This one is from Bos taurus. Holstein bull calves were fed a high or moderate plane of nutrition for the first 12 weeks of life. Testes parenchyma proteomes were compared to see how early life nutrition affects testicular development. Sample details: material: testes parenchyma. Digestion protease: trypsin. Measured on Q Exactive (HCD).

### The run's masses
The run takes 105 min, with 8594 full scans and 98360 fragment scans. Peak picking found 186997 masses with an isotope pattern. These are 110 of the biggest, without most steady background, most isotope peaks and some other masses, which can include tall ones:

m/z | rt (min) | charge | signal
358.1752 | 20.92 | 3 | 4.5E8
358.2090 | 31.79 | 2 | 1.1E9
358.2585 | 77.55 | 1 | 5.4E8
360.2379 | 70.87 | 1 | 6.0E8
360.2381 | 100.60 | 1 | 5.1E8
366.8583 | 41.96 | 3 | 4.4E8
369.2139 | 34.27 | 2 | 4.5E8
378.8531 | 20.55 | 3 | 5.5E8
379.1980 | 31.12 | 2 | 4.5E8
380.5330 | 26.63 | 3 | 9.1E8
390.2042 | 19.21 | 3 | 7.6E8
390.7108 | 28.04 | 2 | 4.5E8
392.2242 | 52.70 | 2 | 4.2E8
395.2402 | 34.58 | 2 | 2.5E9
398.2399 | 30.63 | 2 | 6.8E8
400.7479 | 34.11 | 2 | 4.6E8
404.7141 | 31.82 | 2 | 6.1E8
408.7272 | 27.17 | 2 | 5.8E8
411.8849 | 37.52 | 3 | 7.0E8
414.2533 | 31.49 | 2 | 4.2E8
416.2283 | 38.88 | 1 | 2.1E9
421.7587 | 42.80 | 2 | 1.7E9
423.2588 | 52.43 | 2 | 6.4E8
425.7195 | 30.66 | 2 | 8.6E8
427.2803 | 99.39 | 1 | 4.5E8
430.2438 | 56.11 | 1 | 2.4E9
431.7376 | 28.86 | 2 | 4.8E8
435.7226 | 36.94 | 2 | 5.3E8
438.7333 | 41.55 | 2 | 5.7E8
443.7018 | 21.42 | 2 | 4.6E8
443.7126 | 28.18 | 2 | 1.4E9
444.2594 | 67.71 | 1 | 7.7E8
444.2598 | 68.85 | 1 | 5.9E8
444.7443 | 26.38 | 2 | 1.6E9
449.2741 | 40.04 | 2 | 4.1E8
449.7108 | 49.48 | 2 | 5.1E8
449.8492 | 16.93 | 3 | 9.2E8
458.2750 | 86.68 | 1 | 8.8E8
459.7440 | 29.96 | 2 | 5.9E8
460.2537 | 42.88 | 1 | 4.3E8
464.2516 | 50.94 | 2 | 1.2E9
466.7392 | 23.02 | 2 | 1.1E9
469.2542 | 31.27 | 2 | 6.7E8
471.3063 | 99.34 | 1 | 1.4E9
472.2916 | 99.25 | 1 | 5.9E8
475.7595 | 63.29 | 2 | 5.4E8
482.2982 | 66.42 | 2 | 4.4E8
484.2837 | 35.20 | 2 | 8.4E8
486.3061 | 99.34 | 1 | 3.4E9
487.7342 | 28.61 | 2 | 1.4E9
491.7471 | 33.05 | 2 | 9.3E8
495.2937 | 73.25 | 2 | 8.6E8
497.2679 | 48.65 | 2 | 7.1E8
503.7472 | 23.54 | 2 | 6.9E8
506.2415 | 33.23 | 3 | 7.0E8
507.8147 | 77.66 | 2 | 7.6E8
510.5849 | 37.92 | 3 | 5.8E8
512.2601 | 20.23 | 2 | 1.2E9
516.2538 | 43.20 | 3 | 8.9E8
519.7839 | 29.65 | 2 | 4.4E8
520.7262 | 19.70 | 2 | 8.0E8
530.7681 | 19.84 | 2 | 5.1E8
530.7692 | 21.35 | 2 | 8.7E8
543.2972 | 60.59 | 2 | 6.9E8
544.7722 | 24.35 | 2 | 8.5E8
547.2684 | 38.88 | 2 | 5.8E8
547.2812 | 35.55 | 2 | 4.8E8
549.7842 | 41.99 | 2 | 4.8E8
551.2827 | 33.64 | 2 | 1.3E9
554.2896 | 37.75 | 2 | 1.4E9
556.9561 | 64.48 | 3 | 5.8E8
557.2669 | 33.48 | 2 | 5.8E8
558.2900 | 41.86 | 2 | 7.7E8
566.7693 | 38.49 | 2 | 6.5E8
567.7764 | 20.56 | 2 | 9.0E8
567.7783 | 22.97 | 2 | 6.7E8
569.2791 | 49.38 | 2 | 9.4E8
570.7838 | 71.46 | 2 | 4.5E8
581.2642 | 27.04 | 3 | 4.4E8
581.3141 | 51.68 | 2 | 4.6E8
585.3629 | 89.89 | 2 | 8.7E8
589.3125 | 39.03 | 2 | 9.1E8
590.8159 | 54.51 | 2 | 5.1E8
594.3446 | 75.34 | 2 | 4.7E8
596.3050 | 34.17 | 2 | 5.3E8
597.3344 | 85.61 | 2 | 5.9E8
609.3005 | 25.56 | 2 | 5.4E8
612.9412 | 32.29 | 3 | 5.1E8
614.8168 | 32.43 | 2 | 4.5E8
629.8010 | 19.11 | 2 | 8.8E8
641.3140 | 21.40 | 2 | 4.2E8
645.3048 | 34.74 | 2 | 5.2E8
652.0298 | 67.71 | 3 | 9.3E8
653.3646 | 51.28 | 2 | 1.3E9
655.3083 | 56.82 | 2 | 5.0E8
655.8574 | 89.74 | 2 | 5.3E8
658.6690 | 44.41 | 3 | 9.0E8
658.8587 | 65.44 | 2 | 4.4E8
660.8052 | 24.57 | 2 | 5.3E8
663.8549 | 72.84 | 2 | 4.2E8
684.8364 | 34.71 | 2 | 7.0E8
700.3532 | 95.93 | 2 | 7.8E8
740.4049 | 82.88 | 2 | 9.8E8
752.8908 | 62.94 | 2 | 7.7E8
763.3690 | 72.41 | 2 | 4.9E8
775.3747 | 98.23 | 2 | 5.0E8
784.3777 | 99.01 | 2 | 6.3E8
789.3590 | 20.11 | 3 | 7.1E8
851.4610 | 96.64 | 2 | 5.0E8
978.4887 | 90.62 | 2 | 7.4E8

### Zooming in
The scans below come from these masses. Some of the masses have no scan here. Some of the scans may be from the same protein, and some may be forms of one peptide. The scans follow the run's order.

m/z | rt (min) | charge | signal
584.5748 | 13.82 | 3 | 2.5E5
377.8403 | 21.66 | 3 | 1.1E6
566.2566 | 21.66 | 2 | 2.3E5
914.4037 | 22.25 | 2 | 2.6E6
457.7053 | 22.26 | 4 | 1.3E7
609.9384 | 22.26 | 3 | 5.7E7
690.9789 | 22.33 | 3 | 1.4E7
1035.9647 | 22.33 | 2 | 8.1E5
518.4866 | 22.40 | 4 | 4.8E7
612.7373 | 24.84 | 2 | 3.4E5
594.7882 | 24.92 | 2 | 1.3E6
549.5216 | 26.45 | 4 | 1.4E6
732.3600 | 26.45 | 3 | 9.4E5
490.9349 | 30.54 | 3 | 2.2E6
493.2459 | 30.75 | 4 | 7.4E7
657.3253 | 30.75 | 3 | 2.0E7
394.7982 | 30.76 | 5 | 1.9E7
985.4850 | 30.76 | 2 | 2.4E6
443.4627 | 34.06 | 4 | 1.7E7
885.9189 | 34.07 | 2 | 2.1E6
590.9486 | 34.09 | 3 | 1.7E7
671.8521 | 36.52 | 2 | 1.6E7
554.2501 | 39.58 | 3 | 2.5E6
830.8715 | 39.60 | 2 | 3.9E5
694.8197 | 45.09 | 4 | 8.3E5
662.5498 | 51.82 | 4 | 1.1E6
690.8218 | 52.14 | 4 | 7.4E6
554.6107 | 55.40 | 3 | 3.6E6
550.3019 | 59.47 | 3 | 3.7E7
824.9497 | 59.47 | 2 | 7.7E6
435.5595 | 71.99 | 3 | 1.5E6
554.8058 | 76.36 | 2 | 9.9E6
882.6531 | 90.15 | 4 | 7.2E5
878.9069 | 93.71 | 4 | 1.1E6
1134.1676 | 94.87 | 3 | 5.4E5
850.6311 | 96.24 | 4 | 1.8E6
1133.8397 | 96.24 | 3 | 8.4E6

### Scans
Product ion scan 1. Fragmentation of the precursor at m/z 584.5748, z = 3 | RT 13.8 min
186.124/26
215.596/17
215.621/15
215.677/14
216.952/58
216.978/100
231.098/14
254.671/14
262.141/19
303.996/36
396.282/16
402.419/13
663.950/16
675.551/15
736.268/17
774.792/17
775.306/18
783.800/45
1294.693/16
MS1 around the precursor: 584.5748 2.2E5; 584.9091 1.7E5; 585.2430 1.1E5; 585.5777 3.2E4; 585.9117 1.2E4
Call: GKEEEEADKDDDEDK
Match confidence: low, 60%
Fragment ions:
* 186.124 = b2
* 262.141 = y2
* 736.268 = y6
* 774.792 = y13-H2O^2+
* 783.800 = y13^2+

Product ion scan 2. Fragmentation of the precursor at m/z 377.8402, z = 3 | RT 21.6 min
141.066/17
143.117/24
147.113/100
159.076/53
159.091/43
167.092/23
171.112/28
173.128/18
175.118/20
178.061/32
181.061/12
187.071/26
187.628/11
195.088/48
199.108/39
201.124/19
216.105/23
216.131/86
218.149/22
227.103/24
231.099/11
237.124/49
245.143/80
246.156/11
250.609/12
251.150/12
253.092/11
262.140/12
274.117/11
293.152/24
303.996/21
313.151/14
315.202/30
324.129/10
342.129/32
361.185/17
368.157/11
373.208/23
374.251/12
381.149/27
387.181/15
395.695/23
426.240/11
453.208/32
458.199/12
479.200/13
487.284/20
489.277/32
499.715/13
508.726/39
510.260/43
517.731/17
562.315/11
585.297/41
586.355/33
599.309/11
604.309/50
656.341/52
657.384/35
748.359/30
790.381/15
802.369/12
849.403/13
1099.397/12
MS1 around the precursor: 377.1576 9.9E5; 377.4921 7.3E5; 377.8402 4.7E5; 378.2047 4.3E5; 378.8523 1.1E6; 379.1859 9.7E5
Call: PEDWDDRAK
Match confidence: high, 99%
Fragment ions:
* 147.113 = y1
* 159.091 = W immonium
* 187.628 = y3^2+
* 199.108 = a2
* 201.124 = y2-NH3
* 218.149 = y2
* 227.103 = b2
* 245.143 = y4^2+
* 342.129 = b3
* 374.251 = y3
* 387.181 = y6-NH3^2+
* 395.695 = y6^2+
* 453.208 = y7^2+
* 458.199 = int DDRA
* 489.277 = y4
* 508.726 = y8-H2O^2+
* 517.731 = y8^2+
* 604.309 = y5
* 790.381 = y6

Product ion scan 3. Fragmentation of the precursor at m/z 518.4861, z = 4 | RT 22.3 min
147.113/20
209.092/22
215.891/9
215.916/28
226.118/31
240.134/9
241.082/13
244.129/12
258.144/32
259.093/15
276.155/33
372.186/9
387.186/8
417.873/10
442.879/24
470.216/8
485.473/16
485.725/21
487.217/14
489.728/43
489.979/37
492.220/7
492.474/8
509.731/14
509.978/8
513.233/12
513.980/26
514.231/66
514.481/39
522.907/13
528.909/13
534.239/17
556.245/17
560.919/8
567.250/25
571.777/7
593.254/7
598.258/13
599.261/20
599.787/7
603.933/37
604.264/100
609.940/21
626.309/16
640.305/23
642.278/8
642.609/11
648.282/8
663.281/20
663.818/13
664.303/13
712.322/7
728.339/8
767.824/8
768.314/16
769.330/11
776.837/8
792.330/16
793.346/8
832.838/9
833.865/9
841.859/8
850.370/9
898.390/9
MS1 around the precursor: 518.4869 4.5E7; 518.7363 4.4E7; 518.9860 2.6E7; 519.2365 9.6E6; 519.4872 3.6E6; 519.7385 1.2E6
Call: DKQDEEQRLHEEEEEK
Match confidence: high, 99%
Fragment ions:
* 147.113 = y1
* 226.118 = b2-H2O
* 241.082 = int EE-H2O
* 244.129 = b2
* 258.144 = y2-H2O
* 259.093 = int EE
* 276.155 = y2
* 372.186 = b3
* 387.186 = y3-H2O
* 442.879 = y10^3+
* 470.216 = b11^3+
* 487.217 = b4
* 489.728 = y15^4+
* 489.979 = y15^4+ iso1
* 513.233 = b12^3+
* 513.980 = precursor-H2O^4+
* 514.231 = precursor-NH3^4+
* 514.481 = precursor-NH3^4+ iso1
* 528.909 = y12^3+
* 534.239 = y4
* 556.245 = b13^3+
* 567.250 = y13^3+
* 571.777 = b9^2+
* 599.261 = b14^3+
* 599.787 = y9^2+
* 609.940 = y14^3+
* 640.305 = b10^2+
* 642.278 = b15^3+
* 642.609 = b15^3+ iso1
* 663.281 = y5
* 663.818 = y10^2+
* 728.339 = y11^2+
* 792.330 = y6
* 833.865 = b13^2+
* 841.859 = y13-NH3^2+
* 850.370 = y13^2+
* 898.390 = b14^2+

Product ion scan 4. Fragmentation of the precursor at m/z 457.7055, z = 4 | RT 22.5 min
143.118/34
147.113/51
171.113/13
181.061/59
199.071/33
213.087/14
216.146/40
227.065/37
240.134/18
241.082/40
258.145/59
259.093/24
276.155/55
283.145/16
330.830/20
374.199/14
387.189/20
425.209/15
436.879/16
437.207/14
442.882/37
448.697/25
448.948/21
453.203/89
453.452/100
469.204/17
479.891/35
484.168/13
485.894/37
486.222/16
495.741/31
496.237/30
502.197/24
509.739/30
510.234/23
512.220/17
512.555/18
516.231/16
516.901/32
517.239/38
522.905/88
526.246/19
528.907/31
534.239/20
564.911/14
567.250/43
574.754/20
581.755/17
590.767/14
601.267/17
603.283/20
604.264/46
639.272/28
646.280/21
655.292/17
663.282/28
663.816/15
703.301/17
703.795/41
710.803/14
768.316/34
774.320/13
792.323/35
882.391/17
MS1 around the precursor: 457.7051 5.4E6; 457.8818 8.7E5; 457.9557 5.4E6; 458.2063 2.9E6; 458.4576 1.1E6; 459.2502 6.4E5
Relative to scan 3, this peptide measures about 243.12 Da lighter. The peaks in common include that scan's y2, y4, y5, y6, y10^2+, y10^3+, y12^3+ and y13^3+.
Call: QDEEQRLHEEEEEK
Match confidence: high, 99%
Fragment ions:
* 147.113 = y1
* 227.065 = b2-NH3
* 241.082 = int EE-H2O
* 258.145 = y2-H2O
* 259.093 = int EE
* 276.155 = y2
* 387.189 = y3-H2O
* 442.882 = y10^3+
* 453.203 = precursor-H2O^4+
* 453.452 = precursor-NH3^4+
* 484.168 = b4-H2O
* 485.894 = y11^3+
* 509.739 = b8-H2O^2+
* 510.234 = b8-NH3^2+
* 516.231 = y4-H2O
* 528.907 = y12^3+
* 534.239 = y4
* 567.250 = y13^3+
* 574.754 = b9-NH3^2+
* 639.272 = b10-NH3^2+
* 663.282 = y5
* 663.816 = y10^2+
* 703.301 = b11-H2O^2+
* 703.795 = b11-NH3^2+
* 774.320 = y6-H2O
* 792.323 = y6
* 882.391 = b7-NH3

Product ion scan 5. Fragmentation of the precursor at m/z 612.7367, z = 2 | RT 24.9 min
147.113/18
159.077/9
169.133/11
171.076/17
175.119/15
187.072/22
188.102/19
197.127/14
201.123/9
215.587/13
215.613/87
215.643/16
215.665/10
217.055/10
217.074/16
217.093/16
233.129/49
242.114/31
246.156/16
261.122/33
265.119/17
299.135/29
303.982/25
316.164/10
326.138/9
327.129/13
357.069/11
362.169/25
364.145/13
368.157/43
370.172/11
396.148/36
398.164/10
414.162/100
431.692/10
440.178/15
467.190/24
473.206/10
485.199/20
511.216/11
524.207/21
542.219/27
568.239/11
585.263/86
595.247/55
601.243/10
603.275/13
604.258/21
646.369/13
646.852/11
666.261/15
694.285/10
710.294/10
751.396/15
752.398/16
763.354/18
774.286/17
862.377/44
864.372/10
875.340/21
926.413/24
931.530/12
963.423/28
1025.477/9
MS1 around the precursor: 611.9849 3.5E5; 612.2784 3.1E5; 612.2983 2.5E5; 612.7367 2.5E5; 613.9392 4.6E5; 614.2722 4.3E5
Call: GEYTM[+15.9949]EYC[+57.0215]R
Match confidence: fairly high, 90%
Fragment ions:
* 159.077 = a2
* 175.119 = y1
* 187.072 = b2
* 710.294 = y5-CH4SO
* 774.286 = y5
* 875.340 = y6

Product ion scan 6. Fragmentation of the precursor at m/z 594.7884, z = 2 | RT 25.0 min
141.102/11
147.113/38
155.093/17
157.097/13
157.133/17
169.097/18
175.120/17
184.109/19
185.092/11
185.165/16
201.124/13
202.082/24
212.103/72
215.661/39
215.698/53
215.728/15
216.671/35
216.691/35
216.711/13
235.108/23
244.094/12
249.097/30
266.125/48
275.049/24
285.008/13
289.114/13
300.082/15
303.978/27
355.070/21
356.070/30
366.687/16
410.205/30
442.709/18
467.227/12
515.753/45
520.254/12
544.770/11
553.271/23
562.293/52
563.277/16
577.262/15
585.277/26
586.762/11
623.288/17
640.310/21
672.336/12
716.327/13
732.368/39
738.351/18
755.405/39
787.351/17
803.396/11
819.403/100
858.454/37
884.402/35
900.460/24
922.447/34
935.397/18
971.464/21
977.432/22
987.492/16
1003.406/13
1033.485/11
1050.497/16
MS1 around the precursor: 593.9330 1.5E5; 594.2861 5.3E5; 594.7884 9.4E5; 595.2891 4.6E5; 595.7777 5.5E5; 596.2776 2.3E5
Call: SNSPAPASAMAGK
Match confidence: medium, 65%
Fragment ions:
* 147.113 = y1
* 202.082 = b2
* 289.114 = b3
* 366.687 = y8^2+
* 732.368 = y8
* 803.396 = y9
* 900.460 = y10
* 987.492 = y11

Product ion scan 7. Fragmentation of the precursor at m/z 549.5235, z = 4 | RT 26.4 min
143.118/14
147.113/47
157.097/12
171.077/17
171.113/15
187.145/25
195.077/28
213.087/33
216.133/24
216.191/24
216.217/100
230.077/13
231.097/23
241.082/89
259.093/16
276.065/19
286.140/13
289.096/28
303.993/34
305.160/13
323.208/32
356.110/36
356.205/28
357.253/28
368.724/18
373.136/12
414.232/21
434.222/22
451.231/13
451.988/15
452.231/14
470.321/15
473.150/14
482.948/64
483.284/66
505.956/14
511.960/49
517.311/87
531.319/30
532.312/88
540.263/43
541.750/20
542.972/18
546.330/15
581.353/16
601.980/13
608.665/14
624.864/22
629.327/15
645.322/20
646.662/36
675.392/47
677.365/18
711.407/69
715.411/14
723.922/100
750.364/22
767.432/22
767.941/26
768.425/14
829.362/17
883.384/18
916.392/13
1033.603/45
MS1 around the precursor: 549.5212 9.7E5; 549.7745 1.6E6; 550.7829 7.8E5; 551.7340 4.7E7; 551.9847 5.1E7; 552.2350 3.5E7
Call: EEDC[+57.0215]QSPTSKPPKPEQPLK
Match confidence: high, 99%
Fragment ions:
* 147.113 = y1
* 216.133 = int SK
* 231.097 = a2
* 241.082 = b2-H2O
* 259.093 = b2
* 276.065 = int DC[+57.0215]
* 286.140 = int SPT
* 289.096 = int C[+57.0215]Q
* 323.208 = int KPP
* 356.110 = b3-H2O
* 356.205 = y6^2+
* 357.253 = y3
* 414.232 = int PTSK
* 482.948 = y13^3+
* 483.284 = y13^3+ iso1
* 511.960 = y14^3+
* 517.311 = y9^2+
* 581.353 = y10^2+
* 624.864 = y11^2+
* 675.392 = y12^2+
* 677.365 = int PPKPEQ
* 711.407 = y6
* 715.411 = y13-NH3^2+
* 723.922 = y13^2+
* 767.432 = y14^2+
* 767.941 = y14^2+ iso1
* 1033.603 = y9

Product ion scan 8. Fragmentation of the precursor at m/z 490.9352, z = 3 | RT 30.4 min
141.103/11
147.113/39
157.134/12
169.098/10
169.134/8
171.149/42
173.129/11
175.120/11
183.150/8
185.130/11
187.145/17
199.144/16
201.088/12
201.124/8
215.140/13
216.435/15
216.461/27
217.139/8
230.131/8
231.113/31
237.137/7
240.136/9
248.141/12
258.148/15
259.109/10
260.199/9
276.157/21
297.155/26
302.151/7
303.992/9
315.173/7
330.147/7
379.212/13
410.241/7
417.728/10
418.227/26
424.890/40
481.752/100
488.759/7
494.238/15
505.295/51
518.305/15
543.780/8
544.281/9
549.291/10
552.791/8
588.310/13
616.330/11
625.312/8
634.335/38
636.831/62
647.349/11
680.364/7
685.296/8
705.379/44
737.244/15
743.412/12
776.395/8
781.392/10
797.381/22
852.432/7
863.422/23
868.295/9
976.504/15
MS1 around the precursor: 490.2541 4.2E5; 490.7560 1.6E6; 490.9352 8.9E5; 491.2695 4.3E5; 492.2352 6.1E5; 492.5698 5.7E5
Call: VVPAQLSEEGSARK
Match confidence: high, 99%
Fragment ions:
* 147.113 = y1
* 171.149 = a2
* 199.144 = b2
* 297.155 = int PAQ
* 315.173 = y6-H2O^2+
* 410.241 = int PAQL
* 424.890 = y12^3+
* 488.759 = y9^2+
* 518.305 = y5
* 543.780 = y10-H2O^2+
* 544.281 = y10-H2O^2+ iso1
* 552.791 = y10^2+
* 588.310 = y11^2+
* 636.831 = y12^2+
* 647.349 = y6
* 776.395 = y7
* 863.422 = y8
* 976.504 = y9

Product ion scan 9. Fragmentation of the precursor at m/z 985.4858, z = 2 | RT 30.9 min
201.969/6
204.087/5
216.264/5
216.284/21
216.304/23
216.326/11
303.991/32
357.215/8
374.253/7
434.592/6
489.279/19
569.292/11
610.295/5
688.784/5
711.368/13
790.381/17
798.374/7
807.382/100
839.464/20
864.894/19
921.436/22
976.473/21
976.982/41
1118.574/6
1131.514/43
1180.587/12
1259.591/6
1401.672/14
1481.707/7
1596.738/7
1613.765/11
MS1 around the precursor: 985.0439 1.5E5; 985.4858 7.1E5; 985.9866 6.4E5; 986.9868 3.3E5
Compared with scan 2, this peptide measures about 838.46 Da heavier. Recurring here: that scan's y3, y4 and y6. Shifted by that mass: that scan's b3 to 1180.587 (b11 here).
Call: IKDPDAAKPEDWDDRAK
Match confidence: high, 99%
Fragment ions:
* 357.215 = b3
* 374.253 = y3
* 489.279 = y4
* 569.292 = b5
* 711.368 = b7
* 790.381 = y6
* 798.374 = y14-H2O^2+
* 807.382 = y14^2+
* 839.464 = b8
* 864.894 = y15^2+
* 976.473 = precursor-H2O^2+
* 976.982 = precursor-NH3^2+
* 1131.514 = y9
* 1180.587 = b11
* 1259.591 = y10
* 1401.672 = y12
* 1481.707 = b13
* 1596.738 = b14
* 1613.765 = y14

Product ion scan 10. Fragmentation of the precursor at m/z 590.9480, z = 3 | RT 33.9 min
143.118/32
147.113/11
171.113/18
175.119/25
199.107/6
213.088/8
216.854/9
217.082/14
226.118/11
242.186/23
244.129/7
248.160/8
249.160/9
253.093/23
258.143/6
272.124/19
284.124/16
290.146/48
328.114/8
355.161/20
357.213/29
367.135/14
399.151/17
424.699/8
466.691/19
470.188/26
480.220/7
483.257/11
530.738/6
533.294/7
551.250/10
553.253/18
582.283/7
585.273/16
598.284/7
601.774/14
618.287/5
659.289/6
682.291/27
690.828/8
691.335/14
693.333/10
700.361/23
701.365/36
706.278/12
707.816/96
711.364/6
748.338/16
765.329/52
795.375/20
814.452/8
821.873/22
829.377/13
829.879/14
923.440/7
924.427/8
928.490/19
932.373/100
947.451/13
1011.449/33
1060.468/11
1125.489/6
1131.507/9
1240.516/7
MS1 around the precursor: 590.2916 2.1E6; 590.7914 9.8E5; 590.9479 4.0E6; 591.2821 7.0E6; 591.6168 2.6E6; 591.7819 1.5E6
Relative to scan 9, the neutral mass is about 199.13 Da lighter. Shared peaks include scan 9's b3 and b7. Moved by the same mass, divided by the ion's charge: scan 9's y3 to 175.119 (y1 here), y4 to 290.146 (y2 here), y9 to 932.373 (y7 here), y10 to 1060.468 (y8 here), y14^2+ to 707.816 (y12^2+ here).
Call: IKDPDAAKPEDWDDR
Match confidence: high, 99%
Fragment ions:
* 175.119 = y1
* 213.088 = int DP
* 242.186 = b2
* 244.129 = int KD
* 284.124 = int PDA
* 290.146 = y2
* 328.114 = int DPD
* 355.161 = int PDAA
* 357.213 = b3
* 399.151 = int DPDA
* 466.691 = y7^2+
* 483.257 = int PDAAK
* 530.738 = y8^2+
* 553.253 = y14^3+
* 582.283 = b11-NH3^2+
* 585.273 = precursor-NH3^3+
* 601.774 = y10^2+
* 659.289 = y11^2+
* 706.278 = y5
* 707.816 = y12^2+
* 711.364 = b7
* 765.329 = y13^2+
* 829.377 = y14^2+
* 829.879 = y14^2+ iso1
* 932.373 = y7
* 1060.468 = y8
* 1131.507 = y9
Further peaks fit a co-eluting peptide: AVSEIMEM[+15.9949]QK (2+), giving y1 147.113, b2 171.113, b3 258.143, y4 551.250, y5 682.291, y6 795.375, y8 1011.449

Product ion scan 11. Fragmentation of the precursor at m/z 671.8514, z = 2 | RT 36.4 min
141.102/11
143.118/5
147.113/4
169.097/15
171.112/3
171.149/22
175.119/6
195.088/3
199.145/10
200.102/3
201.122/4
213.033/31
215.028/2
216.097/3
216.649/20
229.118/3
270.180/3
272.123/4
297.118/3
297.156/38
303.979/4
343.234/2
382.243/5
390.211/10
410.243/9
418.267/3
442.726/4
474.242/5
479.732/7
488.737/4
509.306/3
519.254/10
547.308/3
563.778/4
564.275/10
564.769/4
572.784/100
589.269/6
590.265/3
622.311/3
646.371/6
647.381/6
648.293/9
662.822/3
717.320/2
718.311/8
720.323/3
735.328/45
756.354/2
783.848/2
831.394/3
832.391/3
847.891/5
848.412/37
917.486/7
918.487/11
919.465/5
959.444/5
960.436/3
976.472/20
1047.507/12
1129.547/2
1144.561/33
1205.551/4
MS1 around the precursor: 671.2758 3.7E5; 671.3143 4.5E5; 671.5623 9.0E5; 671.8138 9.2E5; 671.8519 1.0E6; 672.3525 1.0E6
Relative to scan 8, this peptide measures about 128.10 Da lighter. Shared peaks include scan 8's b2. Moved by the same mass: that scan's y5 to 390.211 (y4 here), y6 to 519.254 (y5 here), y7 to 648.293 (y6 here), y8 to 735.328 (y7 here), y9 to 848.412 (y8 here).
Call: VVPAQLSEEGSAR
Match confidence: high, 99%
Fragment ions:
* 141.102 = int PA-CO
* 169.097 = int PA
* 171.149 = a2
* 175.119 = y1
* 199.145 = b2
* 200.102 = int AQ
* 201.122 = int LS
* 216.097 = int GSA
* 297.156 = int PAQ
* 390.211 = y4
* 410.243 = int PAQL
* 479.732 = y9-H2O^2+
* 488.737 = y9^2+
* 519.254 = y5
* 563.778 = y11-H2O^2+
* 564.275 = y11-NH3^2+
* 572.784 = y11^2+
* 622.311 = y12^2+
* 648.293 = y6
* 717.320 = y7-H2O
* 718.311 = y7-NH3
* 735.328 = y7
* 831.394 = y8-NH3
* 832.391 = y8-NH3 iso1
* 848.412 = y8
* 959.444 = y9-NH3
* 976.472 = y9
* 1047.507 = y10
* 1144.561 = y11

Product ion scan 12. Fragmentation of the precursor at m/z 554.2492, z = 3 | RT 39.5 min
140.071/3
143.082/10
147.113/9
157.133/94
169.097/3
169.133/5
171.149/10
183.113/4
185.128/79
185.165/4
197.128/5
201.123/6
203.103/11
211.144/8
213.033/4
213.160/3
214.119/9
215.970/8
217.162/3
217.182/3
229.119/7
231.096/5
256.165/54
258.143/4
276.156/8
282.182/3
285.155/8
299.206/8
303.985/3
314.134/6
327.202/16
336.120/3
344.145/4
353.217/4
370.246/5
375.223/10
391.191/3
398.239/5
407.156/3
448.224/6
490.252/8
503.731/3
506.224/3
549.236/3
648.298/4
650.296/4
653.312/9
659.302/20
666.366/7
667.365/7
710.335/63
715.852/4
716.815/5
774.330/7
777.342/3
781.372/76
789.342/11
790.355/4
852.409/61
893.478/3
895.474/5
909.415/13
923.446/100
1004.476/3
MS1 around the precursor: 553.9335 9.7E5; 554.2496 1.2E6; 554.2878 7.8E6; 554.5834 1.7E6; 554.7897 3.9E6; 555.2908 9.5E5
Call: IDDPTDSKPEDWDK
Match confidence: fairly high, 85%
Fragment ions:
* 147.113 = y1
* 201.123 = a2
* 229.119 = b2
* 344.145 = b3
* 448.224 = y3
* 650.296 = y11-H2O^2+
* 659.302 = y11^2+
* 716.815 = y12^2+
* 774.330 = y13^2+
* 789.342 = y6
* 1004.476 = y8

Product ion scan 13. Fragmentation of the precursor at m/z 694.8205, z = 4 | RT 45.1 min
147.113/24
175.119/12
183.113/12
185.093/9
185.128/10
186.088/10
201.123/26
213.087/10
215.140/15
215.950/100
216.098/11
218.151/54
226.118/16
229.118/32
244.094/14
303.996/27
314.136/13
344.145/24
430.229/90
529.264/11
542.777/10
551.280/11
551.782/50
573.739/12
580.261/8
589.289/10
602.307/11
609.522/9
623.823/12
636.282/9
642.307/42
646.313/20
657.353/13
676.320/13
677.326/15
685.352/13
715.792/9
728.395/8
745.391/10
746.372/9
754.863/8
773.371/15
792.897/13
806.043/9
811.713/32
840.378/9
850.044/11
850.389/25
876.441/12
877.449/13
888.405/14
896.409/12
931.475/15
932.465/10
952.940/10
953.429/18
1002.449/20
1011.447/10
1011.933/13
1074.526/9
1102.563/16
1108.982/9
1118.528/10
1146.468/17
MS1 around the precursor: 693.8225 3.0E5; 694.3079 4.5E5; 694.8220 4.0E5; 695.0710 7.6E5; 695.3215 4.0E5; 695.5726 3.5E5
Against scan 12, the neutral mass is about 1115.53 Da heavier. Recurring here: scan 12's b2, b3 and y1.
Call: IDDPTDSKP[+15.9949]EDWDKPEHIPDPDAK
Match confidence: low, 60%
Other contenders: IDDP[+15.9949]TDSKPEDWDKPEHIPDPDAK, very low, 10%
These differ only in where the modification sits.
Fragment ions (top candidate):
* 147.113 = y1
* 201.123 = a2
* 218.151 = y2
* 229.118 = b2
* 314.136 = int DPT
* 344.145 = b3
* 430.229 = y4
* 529.264 = int PTDSK
* 623.823 = y11^2+
* 642.307 = y6
* 811.713 = y21^3+
* 850.044 = y22^3+
* 888.405 = y23^3+
* 896.409 = y15^2+
* 952.940 = y16^2+
* 1002.449 = b17-H2O^2+
* 1011.447 = b17^2+
* 1118.528 = y10

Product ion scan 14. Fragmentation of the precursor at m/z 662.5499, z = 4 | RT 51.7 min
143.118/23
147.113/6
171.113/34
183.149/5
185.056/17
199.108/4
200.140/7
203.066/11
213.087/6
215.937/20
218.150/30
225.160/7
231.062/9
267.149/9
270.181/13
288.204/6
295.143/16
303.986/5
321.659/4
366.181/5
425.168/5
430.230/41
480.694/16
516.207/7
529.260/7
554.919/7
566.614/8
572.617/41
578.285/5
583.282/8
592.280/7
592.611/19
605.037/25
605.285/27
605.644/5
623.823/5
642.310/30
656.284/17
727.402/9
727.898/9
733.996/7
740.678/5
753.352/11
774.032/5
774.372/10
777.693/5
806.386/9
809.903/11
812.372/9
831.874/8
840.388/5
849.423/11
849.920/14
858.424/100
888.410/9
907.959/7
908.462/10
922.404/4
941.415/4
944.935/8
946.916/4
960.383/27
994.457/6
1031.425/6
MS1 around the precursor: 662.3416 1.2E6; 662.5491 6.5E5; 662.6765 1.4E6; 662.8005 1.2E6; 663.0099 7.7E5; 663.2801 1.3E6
Call: DDPTDSKPEDWDKPEHIPDPDAK
Match confidence: high, 99%
Fragment ions:
* 147.113 = y1
* 200.140 = y2-H2O
* 203.066 = a2
* 218.150 = y2
* 231.062 = b2
* 321.659 = y6^2+
* 425.168 = int PDPD
* 430.230 = y4
* 529.260 = int PTDSK
* 554.919 = y14^3+
* 605.037 = y21^4+
* 605.285 = y21^4+ iso1
* 623.823 = y11^2+
* 642.310 = y6
* 774.032 = y20^3+
* 774.372 = y13^2+
* 806.386 = y21^3+
* 944.935 = y16^2+
* 946.916 = b16^2+
* 994.457 = b17-H2O^2+

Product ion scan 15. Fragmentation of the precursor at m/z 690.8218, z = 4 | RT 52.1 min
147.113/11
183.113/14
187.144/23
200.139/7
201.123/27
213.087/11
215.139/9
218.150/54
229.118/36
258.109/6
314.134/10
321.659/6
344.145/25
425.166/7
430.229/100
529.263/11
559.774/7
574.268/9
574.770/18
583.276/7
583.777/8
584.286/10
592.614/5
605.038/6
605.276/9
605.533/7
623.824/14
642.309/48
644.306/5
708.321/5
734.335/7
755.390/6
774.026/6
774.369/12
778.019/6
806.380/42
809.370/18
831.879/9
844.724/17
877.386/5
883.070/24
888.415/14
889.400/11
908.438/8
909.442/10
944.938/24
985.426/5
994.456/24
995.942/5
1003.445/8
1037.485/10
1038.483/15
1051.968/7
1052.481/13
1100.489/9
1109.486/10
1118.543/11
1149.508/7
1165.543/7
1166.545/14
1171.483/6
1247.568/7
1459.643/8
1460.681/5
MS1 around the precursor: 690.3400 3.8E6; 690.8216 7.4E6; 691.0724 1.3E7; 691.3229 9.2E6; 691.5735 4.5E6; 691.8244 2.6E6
Relative to scan 14, the neutral mass is about 113.09 Da heavier. The peaks in common include scan 14's y6, y6^2+, y11^2+, y13^2+, y16^2+, y20^3+, y21^3+ and y21^4+. Moved by the same mass, divided by the ion's charge: that scan's b2 to 344.145 (b3 here), b16^2+ to 1003.445 (b17^2+ here).
Call: IDDPTDSKPEDWDKPEHIPDPDAK
Match confidence: high, 99%
Fragment ions:
* 147.113 = y1
* 200.139 = y2-H2O
* 201.123 = a2
* 213.087 = int DP
* 218.150 = y2
* 229.118 = b2
* 314.134 = int DPT
* 321.659 = y6^2+
* 344.145 = b3
* 425.166 = int PDPD
* 430.229 = y4
* 529.263 = int PTDSK
* 559.774 = y10^2+
* 605.038 = y21^4+
* 623.824 = y11^2+
* 642.309 = y6
* 755.390 = y7
* 774.026 = y20^3+
* 774.369 = y13^2+
* 806.380 = y21^3+
* 831.879 = y14^2+
* 844.724 = y22^3+
* 883.070 = y23^3+
* 944.938 = y16^2+
* 1003.445 = b17^2+
* 1118.543 = y10
Further peaks fit a co-eluting peptide: TLQEVTEMDSVK (2+), giving b2 215.139, y6 708.321, y7 809.370, y8 908.438, y9 1037.485, y10 1165.543

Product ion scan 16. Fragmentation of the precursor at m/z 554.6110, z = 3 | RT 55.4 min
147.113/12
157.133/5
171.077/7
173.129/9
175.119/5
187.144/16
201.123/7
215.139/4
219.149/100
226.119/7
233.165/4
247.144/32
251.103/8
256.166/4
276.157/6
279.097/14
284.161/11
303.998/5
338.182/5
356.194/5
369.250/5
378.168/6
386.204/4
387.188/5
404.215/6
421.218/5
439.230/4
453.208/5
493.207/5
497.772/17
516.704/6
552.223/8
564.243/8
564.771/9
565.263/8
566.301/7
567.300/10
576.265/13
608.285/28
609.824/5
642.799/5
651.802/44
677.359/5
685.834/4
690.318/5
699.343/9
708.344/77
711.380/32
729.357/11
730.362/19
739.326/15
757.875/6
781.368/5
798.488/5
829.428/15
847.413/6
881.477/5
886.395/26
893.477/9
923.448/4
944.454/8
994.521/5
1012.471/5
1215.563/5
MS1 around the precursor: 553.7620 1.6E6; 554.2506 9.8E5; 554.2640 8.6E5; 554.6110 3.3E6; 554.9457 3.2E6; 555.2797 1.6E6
Call: FVLSSGK[+57.0215]FYGDQEK
Match confidence: medium, 75%
Fragment ions:
* 147.113 = y1
* 173.129 = int LS-CO
* 201.123 = int LS
* 219.149 = a2
* 247.144 = b2
* 276.157 = y2
* 386.204 = y3-H2O
* 387.188 = y3-NH3
* 404.215 = y3
* 564.771 = y9^2+
* 576.265 = y5
* 608.285 = y10^2+
* 642.799 = y11-H2O^2+
* 651.802 = y11^2+
* 699.343 = y12-H2O^2+
* 708.344 = y12^2+
* 739.326 = y6
* 757.875 = y13^2+
* 886.395 = y7
* 1215.563 = y10

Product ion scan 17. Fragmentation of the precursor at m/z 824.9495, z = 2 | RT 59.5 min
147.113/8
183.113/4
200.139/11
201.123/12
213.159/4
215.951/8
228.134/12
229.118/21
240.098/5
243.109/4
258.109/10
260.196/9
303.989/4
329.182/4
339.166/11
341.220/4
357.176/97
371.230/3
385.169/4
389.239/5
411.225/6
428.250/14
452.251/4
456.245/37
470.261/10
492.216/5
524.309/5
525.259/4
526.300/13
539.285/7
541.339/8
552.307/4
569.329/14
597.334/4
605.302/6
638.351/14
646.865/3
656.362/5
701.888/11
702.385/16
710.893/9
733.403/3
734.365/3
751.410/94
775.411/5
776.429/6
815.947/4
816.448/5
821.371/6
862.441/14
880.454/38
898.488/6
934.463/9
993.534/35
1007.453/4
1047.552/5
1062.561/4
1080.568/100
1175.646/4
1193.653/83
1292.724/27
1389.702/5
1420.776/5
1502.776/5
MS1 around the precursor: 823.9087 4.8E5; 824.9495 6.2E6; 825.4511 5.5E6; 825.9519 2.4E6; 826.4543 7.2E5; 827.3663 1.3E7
Call: VEQVLSLEPQHELK
Match confidence: high, 99%
Fragment ions:
* 147.113 = y1
* 200.139 = int QV-CO
* 201.123 = a2
* 213.159 = int VL
* 228.134 = int QV
* 229.118 = b2
* 240.098 = int EQ-H2O
* 258.109 = int EQ
* 260.196 = y2
* 329.182 = a3
* 339.166 = b3-H2O
* 341.220 = int QVL
* 357.176 = b3
* 371.230 = y3-H2O
* 389.239 = y3
* 428.250 = a4
* 456.245 = b4
* 470.261 = int EQVL
* 492.216 = int EPQH
* 526.300 = y4
* 541.339 = a5
* 552.307 = b5-NH3
* 569.329 = b5
* 597.334 = y10^2+
* 605.302 = int PQHEL
* 638.351 = b6-H2O
* 646.865 = y11^2+
* 656.362 = b6
* 701.888 = y12-H2O^2+
* 702.385 = y12-NH3^2+
* 710.893 = y12^2+
* 733.403 = y6-H2O
* 751.410 = y6
* 775.411 = y13^2+
* 815.947 = precursor-H2O^2+
* 816.448 = precursor-H2O^2+ iso1
* 862.441 = y7-H2O
* 880.454 = y7
* 898.488 = b8
* 993.534 = y8
* 1062.561 = y9-H2O
* 1080.568 = y9
* 1175.646 = y10-H2O
* 1193.653 = y10
* 1292.724 = y11
* 1389.702 = b12
* 1420.776 = y12
* 1502.776 = b13

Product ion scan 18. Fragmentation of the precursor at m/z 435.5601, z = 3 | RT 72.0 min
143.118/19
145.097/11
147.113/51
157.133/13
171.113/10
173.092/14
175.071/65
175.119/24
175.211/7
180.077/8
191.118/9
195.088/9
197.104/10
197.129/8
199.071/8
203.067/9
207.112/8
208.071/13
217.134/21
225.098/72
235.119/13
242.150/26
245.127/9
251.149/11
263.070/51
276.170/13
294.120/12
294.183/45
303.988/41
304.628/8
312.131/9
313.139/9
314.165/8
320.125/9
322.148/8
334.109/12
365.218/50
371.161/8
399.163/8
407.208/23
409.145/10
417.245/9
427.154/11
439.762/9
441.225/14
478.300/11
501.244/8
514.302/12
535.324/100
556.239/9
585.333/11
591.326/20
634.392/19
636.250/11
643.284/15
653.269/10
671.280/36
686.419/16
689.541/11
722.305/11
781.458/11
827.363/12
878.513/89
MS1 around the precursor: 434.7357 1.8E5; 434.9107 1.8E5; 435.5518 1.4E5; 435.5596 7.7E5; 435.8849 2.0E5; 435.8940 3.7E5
Call: DSSHPFVGLAFK
Match confidence: high, 99%
Fragment ions:
* 143.118 = int GL-CO
* 147.113 = y1
* 171.113 = int GL
* 175.071 = a2
* 197.104 = int SH-CO
* 203.067 = b2
* 217.134 = int PF-CO
* 225.098 = int SH
* 235.119 = int HP
* 242.150 = int GLA
* 245.127 = int PF
* 276.170 = y2-H2O
* 294.120 = int SSH-H2O
* 294.183 = y2
* 312.131 = int SSH
* 322.148 = int SHP
* 365.218 = y3
* 399.163 = a4
* 409.145 = b4-H2O
* 427.154 = b4
* 439.762 = y8^2+
* 478.300 = y4
* 514.302 = int PFVGL
* 535.324 = y5
* 634.392 = y6
* 643.284 = a6
* 653.269 = b6-H2O
* 671.280 = b6
* 781.458 = y7
* 827.363 = b8
* 878.513 = y8

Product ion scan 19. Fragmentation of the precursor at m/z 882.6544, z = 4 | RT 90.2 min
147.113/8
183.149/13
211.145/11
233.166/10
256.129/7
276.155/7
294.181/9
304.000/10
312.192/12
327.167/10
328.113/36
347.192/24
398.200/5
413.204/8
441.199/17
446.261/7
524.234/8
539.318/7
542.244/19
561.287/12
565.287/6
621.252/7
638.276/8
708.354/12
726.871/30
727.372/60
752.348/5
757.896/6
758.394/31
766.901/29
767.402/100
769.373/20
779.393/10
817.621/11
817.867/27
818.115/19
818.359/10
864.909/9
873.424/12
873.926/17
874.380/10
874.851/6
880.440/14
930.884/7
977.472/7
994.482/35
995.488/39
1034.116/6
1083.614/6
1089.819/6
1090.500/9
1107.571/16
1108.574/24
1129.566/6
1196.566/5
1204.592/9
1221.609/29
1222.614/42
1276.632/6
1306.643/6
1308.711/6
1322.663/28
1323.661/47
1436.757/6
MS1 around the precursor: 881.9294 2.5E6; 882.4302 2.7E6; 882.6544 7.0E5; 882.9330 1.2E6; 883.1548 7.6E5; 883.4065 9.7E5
Call: LFPAGLDQTDMHGDSEYNIM[+15.9949]FGPDIC[+57.0215]GPGTKK
Match confidence: low, 40%
Other contenders: LFPAGLDQTDM[+15.9949]HGDSEYNIMFGPDIC[+57.0215]GPGTKK, very low, 20%
These differ only in where the modification sits.
Fragment ions (top candidate):
* 147.113 = y1
* 233.166 = a2
* 294.181 = y6^2+
* 565.287 = y11^2+
* 930.884 = b17-NH3^2+
* 1089.819 = y30^3+
* 1129.566 = y11
* 1276.632 = y12
Further peaks fit a co-eluting peptide: DDPLTNLNTAFDVAEK (2+), giving y2 276.155, b3 328.113, y3 347.192, b4 441.199, y4 446.261, b5 542.244, y5 561.287, y6 708.354, b7 769.373, y7 779.393, y8 880.440, y9 994.482, y10 1107.571, y11 1221.609, y12 1322.663

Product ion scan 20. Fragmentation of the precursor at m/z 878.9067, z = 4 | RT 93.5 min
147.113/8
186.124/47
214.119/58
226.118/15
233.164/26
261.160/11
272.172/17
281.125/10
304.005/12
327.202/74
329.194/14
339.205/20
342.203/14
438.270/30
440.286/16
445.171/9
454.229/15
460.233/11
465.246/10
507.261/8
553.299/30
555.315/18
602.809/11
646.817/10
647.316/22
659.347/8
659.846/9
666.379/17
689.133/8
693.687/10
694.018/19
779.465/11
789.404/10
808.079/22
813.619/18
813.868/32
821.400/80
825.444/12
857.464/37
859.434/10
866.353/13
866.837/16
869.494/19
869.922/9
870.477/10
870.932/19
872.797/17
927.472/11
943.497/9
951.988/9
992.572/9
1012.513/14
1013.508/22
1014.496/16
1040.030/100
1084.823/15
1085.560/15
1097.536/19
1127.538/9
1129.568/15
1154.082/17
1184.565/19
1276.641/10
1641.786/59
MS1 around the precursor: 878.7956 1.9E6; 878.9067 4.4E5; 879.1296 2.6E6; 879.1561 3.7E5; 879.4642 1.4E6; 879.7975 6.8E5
Call: LFPAGLDQTDMHGDSEYNIMFGPDIC[+57.0215]GPGTKK picked at isotope +1
Match confidence: low, 60%
Fragment ions:
* 147.113 = y1
* 233.164 = a2
* 261.160 = b2
* 813.619 = y30^4+
* 813.868 = y30^4+ iso1
* 943.497 = b9
* 1129.568 = y11
* 1276.641 = y12

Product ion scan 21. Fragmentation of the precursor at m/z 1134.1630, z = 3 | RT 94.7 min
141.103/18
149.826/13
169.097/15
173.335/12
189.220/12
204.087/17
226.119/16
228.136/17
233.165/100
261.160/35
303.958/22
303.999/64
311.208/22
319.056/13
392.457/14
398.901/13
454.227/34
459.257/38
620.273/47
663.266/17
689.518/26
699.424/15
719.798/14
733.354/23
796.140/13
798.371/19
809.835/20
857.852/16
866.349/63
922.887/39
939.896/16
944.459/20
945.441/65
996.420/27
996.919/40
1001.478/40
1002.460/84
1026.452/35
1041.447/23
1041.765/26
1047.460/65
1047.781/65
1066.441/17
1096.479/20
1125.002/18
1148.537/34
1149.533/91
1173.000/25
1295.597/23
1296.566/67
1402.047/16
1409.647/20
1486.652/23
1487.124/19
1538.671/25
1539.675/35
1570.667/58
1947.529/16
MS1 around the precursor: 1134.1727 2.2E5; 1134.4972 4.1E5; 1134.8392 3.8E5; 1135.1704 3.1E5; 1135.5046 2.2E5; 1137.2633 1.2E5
Call: unidentified

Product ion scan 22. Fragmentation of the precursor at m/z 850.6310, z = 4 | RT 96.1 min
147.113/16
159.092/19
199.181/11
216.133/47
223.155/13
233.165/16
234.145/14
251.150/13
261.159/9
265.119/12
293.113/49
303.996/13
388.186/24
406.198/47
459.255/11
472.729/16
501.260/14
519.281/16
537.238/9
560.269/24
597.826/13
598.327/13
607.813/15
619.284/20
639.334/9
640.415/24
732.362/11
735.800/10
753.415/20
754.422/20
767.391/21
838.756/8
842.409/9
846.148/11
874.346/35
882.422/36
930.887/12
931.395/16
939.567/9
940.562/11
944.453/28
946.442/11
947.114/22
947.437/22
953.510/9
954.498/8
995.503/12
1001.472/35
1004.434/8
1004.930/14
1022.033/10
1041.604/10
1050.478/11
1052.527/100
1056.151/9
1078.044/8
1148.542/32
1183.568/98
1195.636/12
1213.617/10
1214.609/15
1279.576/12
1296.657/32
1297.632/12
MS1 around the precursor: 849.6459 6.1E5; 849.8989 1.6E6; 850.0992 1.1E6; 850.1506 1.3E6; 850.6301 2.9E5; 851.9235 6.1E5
Call: LFPAGLDQTDM[+15.9949]HGDSEYNIMFGPDIC[+57.0215]GPGTK
Match confidence: fairly high, 85%
Fragment ions:
* 147.113 = y1
* 233.165 = a2
* 261.159 = b2
* 459.255 = y5
* 472.729 = y9^2+
* 619.284 = y6
* 732.362 = y7
* 944.453 = y9
* 1001.472 = y10
* 1004.434 = b18^2+
* 1004.930 = b18^2+ iso1
* 1148.542 = y11
* 1279.576 = y12
Further peaks fit a co-eluting peptide: EYLIMGLDGATYDLK (2+), giving b2 293.113, b3 406.198, b4 519.281, y5 639.334, y7 767.391, y8 882.422, y9 995.503, y10 1052.527, y11 1183.568, y12 1296.657

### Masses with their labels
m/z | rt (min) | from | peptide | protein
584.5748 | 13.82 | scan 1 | GKEEEEADKDDDEDK (uncertain) | CALR, if the peptide is right
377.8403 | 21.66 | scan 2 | PEDWDDRAK | CALR
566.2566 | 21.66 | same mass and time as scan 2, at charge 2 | PEDWDDRAK | CALR
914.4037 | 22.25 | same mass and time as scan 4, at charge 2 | QDEEQRLHEEEEEK | CALR
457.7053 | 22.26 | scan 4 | QDEEQRLHEEEEEK | CALR
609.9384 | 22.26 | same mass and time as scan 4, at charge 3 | QDEEQRLHEEEEEK | CALR
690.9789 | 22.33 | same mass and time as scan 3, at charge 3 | DKQDEEQRLHEEEEEK | CALR
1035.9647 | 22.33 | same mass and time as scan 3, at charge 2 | DKQDEEQRLHEEEEEK | CALR
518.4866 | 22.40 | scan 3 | DKQDEEQRLHEEEEEK | CALR
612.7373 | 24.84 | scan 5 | GEYTM[+15.9949]EYC[+57.0215]R | GFM1
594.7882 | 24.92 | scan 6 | SNSPAPASAMAGK (uncertain) | VAPB, if the peptide is right
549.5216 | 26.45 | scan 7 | EEDC[+57.0215]QSPTSKPPKPEQPLK | EIF4B
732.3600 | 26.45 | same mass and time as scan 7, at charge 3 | EEDC[+57.0215]QSPTSKPPKPEQPLK | EIF4B
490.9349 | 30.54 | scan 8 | VVPAQLSEEGSARK | EIF4B
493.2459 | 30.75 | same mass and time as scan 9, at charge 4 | IKDPDAAKPEDWDDRAK | CALR
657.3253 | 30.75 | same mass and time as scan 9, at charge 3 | IKDPDAAKPEDWDDRAK | CALR
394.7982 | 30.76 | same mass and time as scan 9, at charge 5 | IKDPDAAKPEDWDDRAK | CALR
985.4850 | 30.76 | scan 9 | IKDPDAAKPEDWDDRAK | CALR
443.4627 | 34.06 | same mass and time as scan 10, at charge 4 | IKDPDAAKPEDWDDR | CALR
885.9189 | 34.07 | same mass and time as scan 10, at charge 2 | IKDPDAAKPEDWDDR | CALR
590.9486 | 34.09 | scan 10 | IKDPDAAKPEDWDDR | CALR
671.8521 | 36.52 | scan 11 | VVPAQLSEEGSAR | EIF4B
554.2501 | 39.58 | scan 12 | IDDPTDSKPEDWDK | CALR
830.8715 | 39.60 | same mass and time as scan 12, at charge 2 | IDDPTDSKPEDWDK | CALR
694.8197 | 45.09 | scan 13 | IDDPTDSKP[+15.9949]EDWDKPEHIPDPDAK (uncertain) | CALR, if the peptide is right
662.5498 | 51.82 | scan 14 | DDPTDSKPEDWDKPEHIPDPDAK | CALR
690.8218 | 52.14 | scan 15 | IDDPTDSKPEDWDKPEHIPDPDAK | CALR
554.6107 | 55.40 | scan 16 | FVLSSGK[+57.0215]FYGDQEK (uncertain) | CALR, if the peptide is right
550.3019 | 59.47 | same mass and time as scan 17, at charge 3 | VEQVLSLEPQHELK | VAPB
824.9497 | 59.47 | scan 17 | VEQVLSLEPQHELK | VAPB
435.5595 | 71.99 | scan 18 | DSSHPFVGLAFK | GFM1
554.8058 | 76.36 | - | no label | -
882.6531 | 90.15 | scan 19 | LFPAGLDQTDMHGDSEYNIM[+15.9949]FGPDIC[+57.0215]GPGTKK (only a guess) | CALR, if the peptide is right
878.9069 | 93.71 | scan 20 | LFPAGLDQTDMHGDSEYNIMFGPDIC[+57.0215]GPGTKK picked at isotope +1 (uncertain) | CALR, if the peptide is right
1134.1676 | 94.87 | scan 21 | no label | -
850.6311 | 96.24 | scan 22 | LFPAGLDQTDM[+15.9949]HGDSEYNIMFGPDIC[+57.0215]GPGTK | CALR
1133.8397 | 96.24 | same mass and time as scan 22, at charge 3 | LFPAGLDQTDM[+15.9949]HGDSEYNIMFGPDIC[+57.0215]GPGTK | CALR

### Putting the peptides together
- Scans 2, 3, 4, 9, 10, 12, 14, 15 and 22: 9 peptides of Calreticulin (CALR, P52193). These scans cover residues 112-142, 208-248 and 359-374 of its 417 residues. Scans 1, 13, 16, 19 and 20 may belong here too.
- Scans 5 and 18: 2 peptides of Elongation factor G, mitochondrial (GFM1, A0AAA9TGR1). These scans cover residues 356-367 and 719-727 of its 759 residues.
- Scans 7, 8 and 11: 3 peptides of Eukaryotic translation initiation factor 4B (EIF4B, F1MYS7). These scans cover residues 459-477 and 517-530 of its 615 residues.